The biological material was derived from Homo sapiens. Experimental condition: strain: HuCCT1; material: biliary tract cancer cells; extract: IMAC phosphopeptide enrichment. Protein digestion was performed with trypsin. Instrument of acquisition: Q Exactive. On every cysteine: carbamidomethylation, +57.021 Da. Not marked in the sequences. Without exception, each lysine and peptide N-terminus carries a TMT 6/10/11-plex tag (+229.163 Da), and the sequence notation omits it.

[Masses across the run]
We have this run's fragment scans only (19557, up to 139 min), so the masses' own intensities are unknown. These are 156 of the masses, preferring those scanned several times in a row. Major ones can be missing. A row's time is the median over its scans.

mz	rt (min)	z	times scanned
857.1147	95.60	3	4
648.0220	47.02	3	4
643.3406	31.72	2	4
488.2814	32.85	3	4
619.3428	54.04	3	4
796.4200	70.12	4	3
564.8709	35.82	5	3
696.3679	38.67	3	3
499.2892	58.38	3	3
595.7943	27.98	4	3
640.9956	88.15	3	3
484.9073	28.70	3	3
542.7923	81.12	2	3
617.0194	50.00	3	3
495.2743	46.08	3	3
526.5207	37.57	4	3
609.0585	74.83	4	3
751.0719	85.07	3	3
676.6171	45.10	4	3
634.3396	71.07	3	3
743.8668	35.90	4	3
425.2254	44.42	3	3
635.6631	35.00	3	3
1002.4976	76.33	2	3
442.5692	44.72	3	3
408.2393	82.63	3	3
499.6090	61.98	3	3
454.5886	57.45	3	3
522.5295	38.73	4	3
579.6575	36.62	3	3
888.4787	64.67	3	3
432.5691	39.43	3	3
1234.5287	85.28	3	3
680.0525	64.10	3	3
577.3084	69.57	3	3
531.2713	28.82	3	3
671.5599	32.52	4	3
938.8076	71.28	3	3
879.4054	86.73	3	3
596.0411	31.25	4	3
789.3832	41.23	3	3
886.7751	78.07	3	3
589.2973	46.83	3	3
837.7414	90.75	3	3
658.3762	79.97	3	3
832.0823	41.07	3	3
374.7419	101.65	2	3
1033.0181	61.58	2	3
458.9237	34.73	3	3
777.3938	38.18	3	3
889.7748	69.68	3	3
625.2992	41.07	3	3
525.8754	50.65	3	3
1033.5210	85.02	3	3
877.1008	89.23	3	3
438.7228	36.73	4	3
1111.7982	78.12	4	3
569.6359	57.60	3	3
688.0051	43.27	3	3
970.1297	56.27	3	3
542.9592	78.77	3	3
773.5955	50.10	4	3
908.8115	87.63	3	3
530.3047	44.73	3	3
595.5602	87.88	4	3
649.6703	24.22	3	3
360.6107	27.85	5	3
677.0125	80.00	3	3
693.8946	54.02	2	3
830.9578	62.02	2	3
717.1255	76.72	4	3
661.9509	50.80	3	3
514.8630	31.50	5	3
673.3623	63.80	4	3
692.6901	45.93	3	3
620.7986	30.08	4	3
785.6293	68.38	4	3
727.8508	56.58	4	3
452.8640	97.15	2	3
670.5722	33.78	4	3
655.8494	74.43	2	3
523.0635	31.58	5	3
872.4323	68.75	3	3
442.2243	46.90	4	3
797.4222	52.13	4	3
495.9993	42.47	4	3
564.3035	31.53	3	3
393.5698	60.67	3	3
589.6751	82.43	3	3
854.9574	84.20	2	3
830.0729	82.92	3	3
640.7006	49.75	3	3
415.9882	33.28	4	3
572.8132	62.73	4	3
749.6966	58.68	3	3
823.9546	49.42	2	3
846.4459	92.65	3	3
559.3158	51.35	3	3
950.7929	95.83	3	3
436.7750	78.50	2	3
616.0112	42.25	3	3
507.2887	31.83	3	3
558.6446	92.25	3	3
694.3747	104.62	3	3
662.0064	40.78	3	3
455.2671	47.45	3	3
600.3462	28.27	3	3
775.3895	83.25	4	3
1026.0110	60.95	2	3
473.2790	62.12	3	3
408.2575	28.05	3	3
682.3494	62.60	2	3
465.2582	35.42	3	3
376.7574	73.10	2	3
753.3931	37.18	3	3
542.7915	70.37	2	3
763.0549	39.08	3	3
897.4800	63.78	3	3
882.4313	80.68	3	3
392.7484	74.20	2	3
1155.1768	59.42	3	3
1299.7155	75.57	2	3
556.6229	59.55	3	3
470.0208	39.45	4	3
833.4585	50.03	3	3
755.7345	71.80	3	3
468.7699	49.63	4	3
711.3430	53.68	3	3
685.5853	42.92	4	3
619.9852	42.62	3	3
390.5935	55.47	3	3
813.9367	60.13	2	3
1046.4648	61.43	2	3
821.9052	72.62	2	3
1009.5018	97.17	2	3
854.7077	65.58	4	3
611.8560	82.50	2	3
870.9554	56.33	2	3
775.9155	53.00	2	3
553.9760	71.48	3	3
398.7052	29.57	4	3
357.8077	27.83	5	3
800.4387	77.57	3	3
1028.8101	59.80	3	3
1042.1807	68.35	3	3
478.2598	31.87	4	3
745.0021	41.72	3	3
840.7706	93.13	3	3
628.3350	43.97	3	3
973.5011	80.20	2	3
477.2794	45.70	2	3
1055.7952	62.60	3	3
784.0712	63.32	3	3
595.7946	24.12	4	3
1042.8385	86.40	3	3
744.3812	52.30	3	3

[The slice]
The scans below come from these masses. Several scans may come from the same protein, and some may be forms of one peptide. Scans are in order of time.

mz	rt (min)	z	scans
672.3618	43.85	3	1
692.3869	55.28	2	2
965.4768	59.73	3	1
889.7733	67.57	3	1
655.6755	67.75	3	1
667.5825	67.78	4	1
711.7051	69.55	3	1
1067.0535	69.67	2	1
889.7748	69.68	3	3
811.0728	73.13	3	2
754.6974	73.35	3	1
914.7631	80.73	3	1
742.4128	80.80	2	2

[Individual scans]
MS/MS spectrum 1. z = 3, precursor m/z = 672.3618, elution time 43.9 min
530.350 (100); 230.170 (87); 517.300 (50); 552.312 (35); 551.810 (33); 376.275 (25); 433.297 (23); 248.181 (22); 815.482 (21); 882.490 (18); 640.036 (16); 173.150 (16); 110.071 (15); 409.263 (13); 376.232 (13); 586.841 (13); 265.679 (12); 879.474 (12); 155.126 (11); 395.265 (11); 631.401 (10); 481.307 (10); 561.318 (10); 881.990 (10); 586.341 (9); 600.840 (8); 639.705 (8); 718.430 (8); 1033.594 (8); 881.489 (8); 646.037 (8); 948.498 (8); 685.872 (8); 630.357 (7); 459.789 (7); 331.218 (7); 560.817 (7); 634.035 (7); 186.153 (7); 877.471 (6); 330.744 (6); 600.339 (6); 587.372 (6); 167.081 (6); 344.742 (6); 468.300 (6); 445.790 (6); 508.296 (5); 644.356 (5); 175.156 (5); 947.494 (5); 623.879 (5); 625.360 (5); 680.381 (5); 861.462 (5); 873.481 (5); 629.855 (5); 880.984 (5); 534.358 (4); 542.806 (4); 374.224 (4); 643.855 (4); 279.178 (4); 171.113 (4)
Ranking:
  TKETDS[+79.9663]PSTPGK: 99%
Fragment ions:
| m/z | ion |
|---|---|
| 376.28 | y1 |
| 433.30 | y2 |
| 530.35 | y3 |
| 265.68 | y3++ |
| 631.40 | y4 |
| 718.43 | y5 |
| 815.48 | y6 |
| 331.22 | b1 |
| 344.74 | b2++ |
| 409.26 | b3++ |
| 459.79 | b4++ |
| 1033.59 | b5 |
| 517.30 | b5++ |
| 508.30 | b5-H2O++ |
| 551.81 | b6-H3PO4++ |
| 600.34 | b7-H3PO4++ |
| 643.86 | b8-H3PO4++ |
| 639.71 | precursor-H3PO4+++ |
| 230.17 | intact tag |
| 552.31 | b6-H3PO4++ iso1 |
| 600.84 | b7-H3PO4++ iso1 |
| 640.04 | precursor-H3PO4+++ iso1 |
| 644.36 | b8-H3PO4++ iso1 |

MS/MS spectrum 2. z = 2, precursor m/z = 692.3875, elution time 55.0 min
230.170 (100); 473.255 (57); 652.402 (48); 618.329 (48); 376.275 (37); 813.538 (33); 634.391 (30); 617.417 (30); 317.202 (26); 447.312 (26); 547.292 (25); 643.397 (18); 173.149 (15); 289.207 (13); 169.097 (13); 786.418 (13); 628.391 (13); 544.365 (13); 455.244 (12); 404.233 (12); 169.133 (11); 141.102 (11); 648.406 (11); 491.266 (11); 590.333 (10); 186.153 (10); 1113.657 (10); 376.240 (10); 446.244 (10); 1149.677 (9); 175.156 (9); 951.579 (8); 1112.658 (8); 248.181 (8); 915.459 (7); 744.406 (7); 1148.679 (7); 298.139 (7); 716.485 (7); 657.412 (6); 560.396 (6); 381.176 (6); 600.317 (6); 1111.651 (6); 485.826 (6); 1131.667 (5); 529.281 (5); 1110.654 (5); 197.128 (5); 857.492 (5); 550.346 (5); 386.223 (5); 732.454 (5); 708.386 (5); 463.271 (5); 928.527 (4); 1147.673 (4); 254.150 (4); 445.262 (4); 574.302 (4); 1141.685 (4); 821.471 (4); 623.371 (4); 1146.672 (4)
Ranking:
  SSS[+79.9663]PVGLAK: 98%
Fragment ions:
| m/z | ion |
|---|---|
| 376.28 | y1 |
| 447.31 | y2 |
| 560.40 | y3 |
| 617.42 | y4 |
| 716.49 | y5 |
| 813.54 | y6 |
| 317.20 | b1 |
| 404.23 | b2 |
| 386.22 | b2-H2O |
| 473.26 | b3-H3PO4 |
| 289.21 | a1 |
| 376.24 | a2 |
| 643.40 | precursor-H3PO4++ |
| 254.15 | internal PVG |
| 230.17 | intact tag |

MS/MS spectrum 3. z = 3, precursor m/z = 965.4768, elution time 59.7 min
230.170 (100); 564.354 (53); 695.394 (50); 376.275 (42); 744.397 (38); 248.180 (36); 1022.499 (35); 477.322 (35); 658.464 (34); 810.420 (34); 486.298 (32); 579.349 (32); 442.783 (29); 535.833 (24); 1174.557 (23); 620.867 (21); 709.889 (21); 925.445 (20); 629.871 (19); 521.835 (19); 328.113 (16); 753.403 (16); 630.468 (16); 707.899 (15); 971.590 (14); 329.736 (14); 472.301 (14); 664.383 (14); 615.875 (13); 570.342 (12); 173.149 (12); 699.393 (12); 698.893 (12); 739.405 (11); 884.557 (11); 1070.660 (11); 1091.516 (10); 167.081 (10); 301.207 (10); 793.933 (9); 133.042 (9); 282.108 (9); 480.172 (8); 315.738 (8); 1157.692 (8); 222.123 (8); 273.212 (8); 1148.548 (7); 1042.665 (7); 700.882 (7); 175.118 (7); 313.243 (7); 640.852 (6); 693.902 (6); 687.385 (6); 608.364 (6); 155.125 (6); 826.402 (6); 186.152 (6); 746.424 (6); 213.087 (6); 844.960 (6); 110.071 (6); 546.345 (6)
Ranking:
  AKPESVSTCSVTS[+79.9663]PDDMSTK: 65%
  AKPESVSTCS[+79.9663]VTSPDDMSTK: 15%
  AKPESVST[+79.9663]CSVTSPDDMSTK: 10%
The peaks do not settle the modification site.
Fragment ions (best match):
| m/z | ion |
|---|---|
| 376.28 | y1 |
| 477.32 | y2 |
| 564.35 | y3 |
| 695.39 | y4 |
| 810.42 | y5 |
| 925.45 | y6 |
| 1022.50 | y7 |
| 301.21 | b1 |
| 658.46 | b2 |
| 329.74 | b2++ |
| 884.56 | b4 |
| 442.78 | b4++ |
| 971.59 | b5 |
| 486.30 | b5++ |
| 1070.66 | b6 |
| 535.83 | b6++ |
| 1157.69 | b7 |
| 579.35 | b7++ |
| 629.87 | b8++ |
| 709.89 | b9++ |
| 753.40 | b10++ |
| 546.35 | y3-H2O |
| 1091.52 | y8-H3PO4 |
| 570.34 | b7-H2O++ |
| 620.87 | b8-H2O++ |
| 700.88 | b9-H2O++ |
| 744.40 | b10-H2O++ |
| 793.93 | b11-H2O++ |
| 273.21 | a1 |
| 630.47 | a2 |
| 1042.67 | a6 |
| 213.09 | internal PD |
| 328.11 | internal PDD |
| 133.04 | immonium C(cam) |
| 230.17 | intact tag |

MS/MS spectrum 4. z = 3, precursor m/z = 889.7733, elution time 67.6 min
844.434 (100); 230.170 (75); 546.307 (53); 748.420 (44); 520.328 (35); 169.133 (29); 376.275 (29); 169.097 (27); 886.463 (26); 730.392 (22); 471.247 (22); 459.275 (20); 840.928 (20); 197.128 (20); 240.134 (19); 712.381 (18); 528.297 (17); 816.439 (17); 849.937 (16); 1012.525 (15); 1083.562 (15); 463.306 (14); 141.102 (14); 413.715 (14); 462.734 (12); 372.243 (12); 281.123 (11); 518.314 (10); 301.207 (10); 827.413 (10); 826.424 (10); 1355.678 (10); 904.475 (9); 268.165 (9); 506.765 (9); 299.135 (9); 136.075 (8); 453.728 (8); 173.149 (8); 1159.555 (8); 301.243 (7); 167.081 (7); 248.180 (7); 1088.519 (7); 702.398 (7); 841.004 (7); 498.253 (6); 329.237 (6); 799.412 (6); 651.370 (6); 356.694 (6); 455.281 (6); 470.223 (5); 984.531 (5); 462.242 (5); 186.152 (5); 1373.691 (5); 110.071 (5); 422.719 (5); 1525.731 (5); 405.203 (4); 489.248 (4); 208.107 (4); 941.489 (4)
Ranking:
  AASSPSNPAALPVASDSS[+79.9663]PMGSK: 70%
  AASSPSNPAALPVASDS[+79.9663]SPMGSK: 20%
  AASSPSNPAALPVAS[+79.9663]DSSPMGSK: 5%
The peaks do not settle the modification site.
Fragment ions (best match):
| m/z | ion |
|---|---|
| 376.28 | y1 |
| 463.31 | y2 |
| 520.33 | y3 |
| 651.37 | y4 |
| 748.42 | y5 |
| 301.21 | b1 |
| 372.24 | b2 |
| 459.28 | b3 |
| 546.31 | b4 |
| 730.39 | b6 |
| 844.43 | b7 |
| 941.49 | b8 |
| 1012.53 | b9 |
| 1083.56 | b10 |
| 904.48 | y7-H3PO4 |
| 1373.69 | y12-H3PO4 |
| 528.30 | b4-H2O |
| 712.38 | b6-H2O |
| 826.42 | b7-H2O |
| 827.41 | b7-NH3 |
| 518.31 | a4 |
| 702.40 | a6 |
| 816.44 | a7 |
| 984.53 | a9 |
| 141.10 | internal PA-CO |
| 169.10 | internal PA |
| 169.13 | internal PV-CO |
| 197.13 | internal PV |
| 240.13 | internal PAA |
| 268.17 | internal PVA |
| 281.12 | internal PSN-H2O |
| 299.14 | internal PSN |
| 470.22 | internal PVASD |
| 230.17 | intact tag |

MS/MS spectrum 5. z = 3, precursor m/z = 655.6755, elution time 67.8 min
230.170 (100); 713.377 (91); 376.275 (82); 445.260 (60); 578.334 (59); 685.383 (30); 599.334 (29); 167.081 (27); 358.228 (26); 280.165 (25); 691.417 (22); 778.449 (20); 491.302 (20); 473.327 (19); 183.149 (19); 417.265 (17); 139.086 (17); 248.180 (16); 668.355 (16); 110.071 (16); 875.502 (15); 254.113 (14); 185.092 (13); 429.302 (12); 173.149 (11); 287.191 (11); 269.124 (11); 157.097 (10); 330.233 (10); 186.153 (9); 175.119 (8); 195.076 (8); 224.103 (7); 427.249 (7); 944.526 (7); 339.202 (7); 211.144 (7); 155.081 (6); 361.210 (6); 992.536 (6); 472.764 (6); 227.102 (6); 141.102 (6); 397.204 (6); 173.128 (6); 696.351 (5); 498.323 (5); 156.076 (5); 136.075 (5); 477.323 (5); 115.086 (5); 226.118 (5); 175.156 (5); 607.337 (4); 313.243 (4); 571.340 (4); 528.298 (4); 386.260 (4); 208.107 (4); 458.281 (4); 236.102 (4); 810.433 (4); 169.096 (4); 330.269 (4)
Ranking:
  GASPGNPLS[+79.9663]PSLSDK: 99%
Fragment ions:
| m/z | ion |
|---|---|
| 376.28 | y1 |
| 491.30 | y2 |
| 578.33 | y3 |
| 691.42 | y4 |
| 778.45 | y5 |
| 875.50 | y6 |
| 287.19 | b1 |
| 358.23 | b2 |
| 445.26 | b3 |
| 599.33 | b5 |
| 713.38 | b6 |
| 810.43 | b7 |
| 944.53 | y7-H3PO4 |
| 472.76 | y7-H3PO4++ |
| 427.25 | b3-H2O |
| 696.35 | b6-NH3 |
| 992.54 | b9-H3PO4 |
| 330.23 | a2 |
| 417.27 | a3 |
| 571.34 | a5 |
| 685.38 | a6 |
| 155.08 | internal PG |
| 157.10 | internal SP-CO |
| 167.08 | internal SP-H2O |
| 183.15 | internal PL-CO |
| 185.09 | internal SP |
| 211.14 | internal PL |
| 269.12 | internal PGN |
| 230.17 | intact tag |

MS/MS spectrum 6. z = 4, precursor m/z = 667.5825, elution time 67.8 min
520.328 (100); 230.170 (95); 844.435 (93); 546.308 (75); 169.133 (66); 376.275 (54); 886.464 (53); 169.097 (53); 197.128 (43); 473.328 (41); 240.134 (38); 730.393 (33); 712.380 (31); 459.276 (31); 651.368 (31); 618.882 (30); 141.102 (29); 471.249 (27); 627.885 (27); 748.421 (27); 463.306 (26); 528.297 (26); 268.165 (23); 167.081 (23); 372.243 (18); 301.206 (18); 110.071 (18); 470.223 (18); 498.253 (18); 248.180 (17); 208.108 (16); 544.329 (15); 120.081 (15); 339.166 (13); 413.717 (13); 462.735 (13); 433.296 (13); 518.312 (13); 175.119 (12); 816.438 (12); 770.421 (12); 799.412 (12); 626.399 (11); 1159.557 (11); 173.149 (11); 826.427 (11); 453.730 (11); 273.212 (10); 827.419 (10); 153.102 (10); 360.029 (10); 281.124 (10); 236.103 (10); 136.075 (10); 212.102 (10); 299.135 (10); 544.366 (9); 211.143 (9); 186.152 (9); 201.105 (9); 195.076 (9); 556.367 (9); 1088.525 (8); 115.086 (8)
Ranking:
  AASSPSNPAALPVASDSS[+79.9663]PMGSK: 55%
  AASSPSNPAALPVAS[+79.9663]DSSPMGSK: 25%
  AASSPSNPAALPVASDS[+79.9663]SPMGSK: 20%
The peaks do not settle the modification site.
Fragment ions (best match):
| m/z | ion |
|---|---|
| 376.28 | y1 |
| 463.31 | y2 |
| 520.33 | y3 |
| 651.37 | y4 |
| 748.42 | y5 |
| 301.21 | b1 |
| 372.24 | b2 |
| 459.28 | b3 |
| 546.31 | b4 |
| 730.39 | b6 |
| 844.44 | b7 |
| 528.30 | b4-H2O |
| 712.38 | b6-H2O |
| 826.43 | b7-H2O |
| 273.21 | a1 |
| 518.31 | a4 |
| 816.44 | a7 |
| 240.13 | internal PAA |
| 268.17 | internal PVA |
| 281.12 | internal PSN-H2O |
| 299.14 | internal PSN |
| 470.22 | internal PVASD |
| 230.17 | intact tag |

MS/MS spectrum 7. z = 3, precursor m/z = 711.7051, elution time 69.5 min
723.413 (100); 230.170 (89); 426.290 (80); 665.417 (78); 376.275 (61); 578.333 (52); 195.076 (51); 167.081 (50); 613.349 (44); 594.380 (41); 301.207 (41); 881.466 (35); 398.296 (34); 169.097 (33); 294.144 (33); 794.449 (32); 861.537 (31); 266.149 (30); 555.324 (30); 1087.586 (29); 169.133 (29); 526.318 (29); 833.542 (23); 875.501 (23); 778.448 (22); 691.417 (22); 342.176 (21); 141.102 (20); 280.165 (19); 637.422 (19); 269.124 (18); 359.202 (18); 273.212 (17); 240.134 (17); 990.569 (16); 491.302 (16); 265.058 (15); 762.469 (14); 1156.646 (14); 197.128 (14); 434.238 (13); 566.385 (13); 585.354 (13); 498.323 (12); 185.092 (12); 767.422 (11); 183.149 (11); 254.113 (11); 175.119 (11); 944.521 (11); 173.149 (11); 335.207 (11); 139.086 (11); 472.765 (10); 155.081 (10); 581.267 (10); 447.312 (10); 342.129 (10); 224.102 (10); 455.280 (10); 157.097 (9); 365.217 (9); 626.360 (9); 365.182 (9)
Against scan 5, this peptide measures about 168.09 Da heavier. Shared peaks include that scan's y1, y2, y3, y4, y5 and y6. Moved by the same mass: scan 5's b1 to 455.28 (b3 here), b2 to 526.32 (b4 here), b3 to 613.35 (b5 here), b5 to 767.42 (b7 here), b6 to 881.47 (b8 here).
Ranking:
  APGASPGNPLS[+79.9663]PSLSDK: 99%
Fragment ions:
| m/z | ion |
|---|---|
| 376.28 | y1 |
| 491.30 | y2 |
| 578.33 | y3 |
| 691.42 | y4 |
| 778.45 | y5 |
| 875.50 | y6 |
| 301.21 | b1 |
| 455.28 | b3 |
| 526.32 | b4 |
| 613.35 | b5 |
| 767.42 | b7 |
| 881.47 | b8 |
| 944.52 | y7-H3PO4 |
| 472.77 | y7-H3PO4++ |
| 273.21 | a1 |
| 498.32 | a4 |
| 585.35 | a5 |
| 269.12 | internal PGN |
| 230.17 | intact tag |

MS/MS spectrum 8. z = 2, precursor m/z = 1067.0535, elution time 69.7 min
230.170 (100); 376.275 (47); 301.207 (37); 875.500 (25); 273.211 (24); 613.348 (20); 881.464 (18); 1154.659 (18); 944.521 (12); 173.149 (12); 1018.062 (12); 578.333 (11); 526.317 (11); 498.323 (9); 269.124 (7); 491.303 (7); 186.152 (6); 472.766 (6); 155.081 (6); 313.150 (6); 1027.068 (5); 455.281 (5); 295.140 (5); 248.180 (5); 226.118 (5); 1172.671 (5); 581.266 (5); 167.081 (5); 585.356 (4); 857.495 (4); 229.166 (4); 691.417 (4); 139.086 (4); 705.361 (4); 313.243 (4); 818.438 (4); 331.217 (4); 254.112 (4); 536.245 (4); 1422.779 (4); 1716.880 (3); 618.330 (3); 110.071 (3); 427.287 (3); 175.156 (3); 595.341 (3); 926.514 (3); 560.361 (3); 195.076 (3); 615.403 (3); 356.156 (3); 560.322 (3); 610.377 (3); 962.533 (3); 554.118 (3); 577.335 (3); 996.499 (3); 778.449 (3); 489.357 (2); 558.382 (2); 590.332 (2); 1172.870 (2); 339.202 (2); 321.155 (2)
The same neutral mass as scan 7, in a different charge state and at about the same time. The peaks in common include scan 7's b5, b8, y1, y2, y3, y4, y5 and y6.
Ranking:
  APGASPGNPLS[+79.9663]PSLSDK: 99%
Fragment ions:
| m/z | ion |
|---|---|
| 376.28 | y1 |
| 491.30 | y2 |
| 578.33 | y3 |
| 691.42 | y4 |
| 778.45 | y5 |
| 875.50 | y6 |
| 301.21 | b1 |
| 455.28 | b3 |
| 526.32 | b4 |
| 613.35 | b5 |
| 881.46 | b8 |
| 560.32 | y3-H2O |
| 857.50 | y6-H2O |
| 944.52 | y7-H3PO4 |
| 1154.66 | y9-H3PO4 |
| 1422.78 | y12-H3PO4 |
| 595.34 | b5-H2O |
| 273.21 | a1 |
| 427.29 | a3 |
| 498.32 | a4 |
| 585.36 | a5 |
| 1018.06 | precursor-H3PO4++ |
| 155.08 | internal PG |
| 226.12 | internal PGA |
| 269.12 | internal PGN |
| 313.15 | internal PGAS |
| 356.16 | internal SPGN |
| 230.17 | intact tag |

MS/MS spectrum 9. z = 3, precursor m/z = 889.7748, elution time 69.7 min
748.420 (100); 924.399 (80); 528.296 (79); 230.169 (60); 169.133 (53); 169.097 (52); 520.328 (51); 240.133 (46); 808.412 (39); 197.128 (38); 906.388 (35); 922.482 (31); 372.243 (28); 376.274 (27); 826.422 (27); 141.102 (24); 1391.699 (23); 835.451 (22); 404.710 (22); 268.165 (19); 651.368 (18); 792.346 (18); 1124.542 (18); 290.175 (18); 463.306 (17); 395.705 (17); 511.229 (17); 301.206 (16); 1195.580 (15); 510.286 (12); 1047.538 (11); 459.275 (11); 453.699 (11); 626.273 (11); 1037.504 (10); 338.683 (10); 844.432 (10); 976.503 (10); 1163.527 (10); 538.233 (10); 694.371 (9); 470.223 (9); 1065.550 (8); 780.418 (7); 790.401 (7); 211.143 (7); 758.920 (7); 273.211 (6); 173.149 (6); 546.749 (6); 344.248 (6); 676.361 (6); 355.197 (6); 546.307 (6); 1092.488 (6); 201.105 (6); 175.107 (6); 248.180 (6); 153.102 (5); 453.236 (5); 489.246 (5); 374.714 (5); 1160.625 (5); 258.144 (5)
Ranking:
  AASS[+79.9663]PSNPAALPVASDSSPMGSK: 98%
Fragment ions:
| m/z | ion |
|---|---|
| 376.27 | y1 |
| 463.31 | y2 |
| 520.33 | y3 |
| 651.37 | y4 |
| 748.42 | y5 |
| 374.71 | y5++ |
| 835.45 | y6 |
| 922.48 | y7 |
| 1037.50 | y8 |
| 1124.54 | y9 |
| 1195.58 | y10 |
| 1391.70 | y12 |
| 301.21 | b1 |
| 372.24 | b2 |
| 459.28 | b3 |
| 626.27 | b4 |
| 924.40 | b7 |
| 1092.49 | b9 |
| 1163.53 | b10 |
| 453.24 | y7-NH3++ |
| 528.30 | b4-H3PO4 |
| 792.35 | b6-H2O |
| 826.42 | b7-H3PO4 |
| 906.39 | b7-H2O |
| 1065.55 | b10-H3PO4 |
| 273.21 | a1 |
| 344.25 | a2 |
| 141.10 | internal PA-CO |
| 169.10 | internal PA |
| 169.13 | internal PV-CO |
| 197.13 | internal PV |
| 211.14 | internal LP |
| 240.13 | internal PAA |
| 258.14 | internal VAS |
| 268.17 | internal PVA |
| 355.20 | internal PVAS |
| 470.22 | internal PVASD |
| 230.17 | intact tag |

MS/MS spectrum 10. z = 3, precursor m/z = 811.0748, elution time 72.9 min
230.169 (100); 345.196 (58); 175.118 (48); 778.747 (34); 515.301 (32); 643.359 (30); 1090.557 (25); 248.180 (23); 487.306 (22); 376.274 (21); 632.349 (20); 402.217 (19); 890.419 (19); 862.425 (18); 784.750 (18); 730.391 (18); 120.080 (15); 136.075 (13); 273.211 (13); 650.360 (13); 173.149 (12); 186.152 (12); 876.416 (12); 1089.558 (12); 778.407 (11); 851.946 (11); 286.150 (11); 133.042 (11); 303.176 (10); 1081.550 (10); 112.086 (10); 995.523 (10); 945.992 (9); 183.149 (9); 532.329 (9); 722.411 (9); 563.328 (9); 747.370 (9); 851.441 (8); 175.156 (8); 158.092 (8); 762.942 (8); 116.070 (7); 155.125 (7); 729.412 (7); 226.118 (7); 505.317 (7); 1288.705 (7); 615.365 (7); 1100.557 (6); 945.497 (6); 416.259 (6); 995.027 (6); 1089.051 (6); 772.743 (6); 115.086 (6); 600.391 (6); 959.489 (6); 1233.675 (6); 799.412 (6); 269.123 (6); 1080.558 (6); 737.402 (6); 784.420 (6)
Ranking:
  DQNQHTMNKQY[+79.9663]EK: 40%
  other: 60%
Fragment ions:
| m/z | ion |
|---|---|
| 376.27 | y1 |
| 505.32 | y2 |
| 876.42 | y4 |
| 1233.68 | y5 |
| 345.20 | b1 |
| 778.41 | b9++ |
| 487.31 | y2-H2O |
| 136.08 | immonium Y |
| 230.17 | intact tag |

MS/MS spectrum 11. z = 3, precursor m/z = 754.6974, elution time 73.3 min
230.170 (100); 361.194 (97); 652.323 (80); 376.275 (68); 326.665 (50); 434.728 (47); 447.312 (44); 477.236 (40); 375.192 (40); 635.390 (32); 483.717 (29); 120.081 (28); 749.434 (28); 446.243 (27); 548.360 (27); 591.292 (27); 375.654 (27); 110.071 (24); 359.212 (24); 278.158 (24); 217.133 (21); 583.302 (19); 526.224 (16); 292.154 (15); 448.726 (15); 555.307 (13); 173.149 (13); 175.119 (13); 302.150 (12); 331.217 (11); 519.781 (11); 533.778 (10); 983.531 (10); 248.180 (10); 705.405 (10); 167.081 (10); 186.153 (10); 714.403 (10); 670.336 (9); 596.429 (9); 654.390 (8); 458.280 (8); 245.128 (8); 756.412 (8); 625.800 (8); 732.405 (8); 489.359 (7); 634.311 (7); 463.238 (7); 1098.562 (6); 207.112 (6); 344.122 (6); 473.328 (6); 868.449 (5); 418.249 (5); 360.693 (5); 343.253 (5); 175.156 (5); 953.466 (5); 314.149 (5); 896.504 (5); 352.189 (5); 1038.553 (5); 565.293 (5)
Ranking:
  ESHS[+79.9663]PFGLDSFNSTAK: 99%
Fragment ions:
| m/z | ion |
|---|---|
| 376.28 | y1 |
| 447.31 | y2 |
| 548.36 | y3 |
| 635.39 | y4 |
| 749.43 | y5 |
| 896.50 | y6 |
| 983.53 | y7 |
| 1098.56 | y8 |
| 359.21 | b1 |
| 446.24 | b2 |
| 583.30 | b3 |
| 292.15 | b3++ |
| 375.65 | b4++ |
| 526.22 | b7++ |
| 732.41 | y5-NH3 |
| 565.29 | b3-H2O |
| 652.32 | b4-H3PO4 |
| 326.67 | b4-H3PO4++ |
| 375.19 | b5-H3PO4++ |
| 448.73 | b6-H3PO4++ |
| 953.47 | b7-H3PO4 |
| 477.24 | b7-H3PO4++ |
| 533.78 | b8-H3PO4++ |
| 591.29 | b9-H3PO4++ |
| 331.22 | a1 |
| 418.25 | a2 |
| 555.31 | a3 |
| 217.13 | internal PF-CO |
| 245.13 | internal PF |
| 302.15 | internal PFG |
| 110.07 | immonium H |
| 120.08 | immonium F |
| 230.17 | intact tag |

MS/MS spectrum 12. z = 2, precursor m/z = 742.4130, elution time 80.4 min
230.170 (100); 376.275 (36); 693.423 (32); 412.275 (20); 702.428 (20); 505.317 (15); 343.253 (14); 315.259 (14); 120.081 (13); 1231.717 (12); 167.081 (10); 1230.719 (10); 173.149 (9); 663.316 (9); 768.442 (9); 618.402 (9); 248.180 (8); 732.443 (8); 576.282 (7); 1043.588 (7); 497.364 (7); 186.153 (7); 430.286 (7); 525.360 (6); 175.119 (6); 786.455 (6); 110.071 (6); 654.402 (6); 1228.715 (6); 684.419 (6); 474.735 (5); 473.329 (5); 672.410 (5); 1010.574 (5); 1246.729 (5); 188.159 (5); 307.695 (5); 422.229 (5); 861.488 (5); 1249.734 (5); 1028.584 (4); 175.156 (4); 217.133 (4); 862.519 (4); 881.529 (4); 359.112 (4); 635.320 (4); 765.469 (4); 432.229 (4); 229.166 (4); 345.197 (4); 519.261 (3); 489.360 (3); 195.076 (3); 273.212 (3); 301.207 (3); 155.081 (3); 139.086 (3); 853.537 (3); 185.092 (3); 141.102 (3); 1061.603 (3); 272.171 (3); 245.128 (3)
Ranking:
  LS[+79.9663]LENLEK: 99%
Fragment ions:
| m/z | ion |
|---|---|
| 376.28 | y1 |
| 505.32 | y2 |
| 618.40 | y3 |
| 732.44 | y4 |
| 861.49 | y5 |
| 343.25 | b1 |
| 1043.59 | y7-H3PO4 |
| 412.28 | b2-H3PO4 |
| 525.36 | b3-H3PO4 |
| 654.40 | b4-H3PO4 |
| 768.44 | b5-H3PO4 |
| 881.53 | b6-H3PO4 |
| 1010.57 | b7-H3PO4 |
| 315.26 | a1 |
| 693.42 | precursor-H3PO4++ |
| 230.17 | intact tag |

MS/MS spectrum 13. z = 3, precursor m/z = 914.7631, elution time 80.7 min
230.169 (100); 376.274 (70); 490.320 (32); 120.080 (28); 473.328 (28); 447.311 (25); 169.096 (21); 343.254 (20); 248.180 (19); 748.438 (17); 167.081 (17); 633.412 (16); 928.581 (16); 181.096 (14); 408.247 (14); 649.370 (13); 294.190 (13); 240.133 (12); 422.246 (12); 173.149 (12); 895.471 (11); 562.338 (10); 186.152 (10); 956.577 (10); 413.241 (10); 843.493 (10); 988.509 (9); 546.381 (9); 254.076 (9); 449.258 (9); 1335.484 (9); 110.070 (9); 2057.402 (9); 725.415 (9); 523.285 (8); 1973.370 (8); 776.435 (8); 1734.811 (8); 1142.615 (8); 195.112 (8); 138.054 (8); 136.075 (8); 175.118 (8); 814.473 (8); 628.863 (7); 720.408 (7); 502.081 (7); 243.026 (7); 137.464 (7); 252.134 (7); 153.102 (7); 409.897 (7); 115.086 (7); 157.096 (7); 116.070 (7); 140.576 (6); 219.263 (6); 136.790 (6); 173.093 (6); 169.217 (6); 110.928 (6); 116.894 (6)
Ranking:
  RNLETLPSFS[+79.9663]S[+79.9663]DEEDSVAK: 30%
  RNLETLPS[+79.9663]FS[+79.9663]SDEEDSVAK: 30%
  RNLETLPS[+79.9663]FSS[+79.9663]DEEDSVAK: 25%
The peaks do not settle the modification site.
Fragment ions (best match):
| m/z | ion |
|---|---|
| 376.27 | y1 |
| 447.31 | y2 |
| 546.38 | y3 |
| 633.41 | y4 |
| 748.44 | y5 |
| 843.49 | b5 |
| 422.25 | b5++ |
| 956.58 | b6 |
| 988.51 | y7-H2O |
| 725.42 | b4-NH3 |
| 413.24 | b5-H2O++ |
| 928.58 | a6 |
| 120.08 | immonium F |
| 230.17 | intact tag |

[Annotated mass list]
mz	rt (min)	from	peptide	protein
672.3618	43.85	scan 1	TKETDS[+79.9663]PSTPGK	RAI1
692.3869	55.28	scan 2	SSS[+79.9663]PVGLAK	EIF4ENIF1
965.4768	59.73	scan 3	AKPESVSTCSVTS[+79.9663]PDDMSTK (site uncertain)	RAI1
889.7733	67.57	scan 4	AASSPSNPAALPVASDSS[+79.9663]PMGSK (site uncertain)	RAI1
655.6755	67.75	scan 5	GASPGNPLS[+79.9663]PSLSDK	RAI1
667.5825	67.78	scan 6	AASSPSNPAALPVASDSS[+79.9663]PMGSK (site uncertain)	RAI1
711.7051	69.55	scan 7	APGASPGNPLS[+79.9663]PSLSDK	RAI1
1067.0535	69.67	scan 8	APGASPGNPLS[+79.9663]PSLSDK	RAI1
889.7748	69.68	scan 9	AASS[+79.9663]PSNPAALPVASDSSPMGSK	RAI1
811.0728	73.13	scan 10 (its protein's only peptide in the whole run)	DQNQHTMNKQY[+79.9663]EK (only a guess)	CCDC18, if the peptide is right (rests on one peptide)
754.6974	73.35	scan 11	ESHS[+79.9663]PFGLDSFNSTAK	KDM3B
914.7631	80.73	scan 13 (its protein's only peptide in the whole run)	RNLETLPSFS[+79.9663]S[+79.9663]DEEDSVAK (site uncertain)	PRR12 (rests on one peptide)
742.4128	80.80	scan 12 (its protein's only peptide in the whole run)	LS[+79.9663]LENLEK	INPP5F (rests on one peptide)

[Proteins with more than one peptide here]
- Scans 1, 3, 4, 5, 6, 7, 8 and 9: 5 peptides of Retinoic acid-induced protein 1 (RAI1, Q7Z5J4). These scans cover residues 548-567, 1105-1139 and 1348-1364 of its 1906 residues.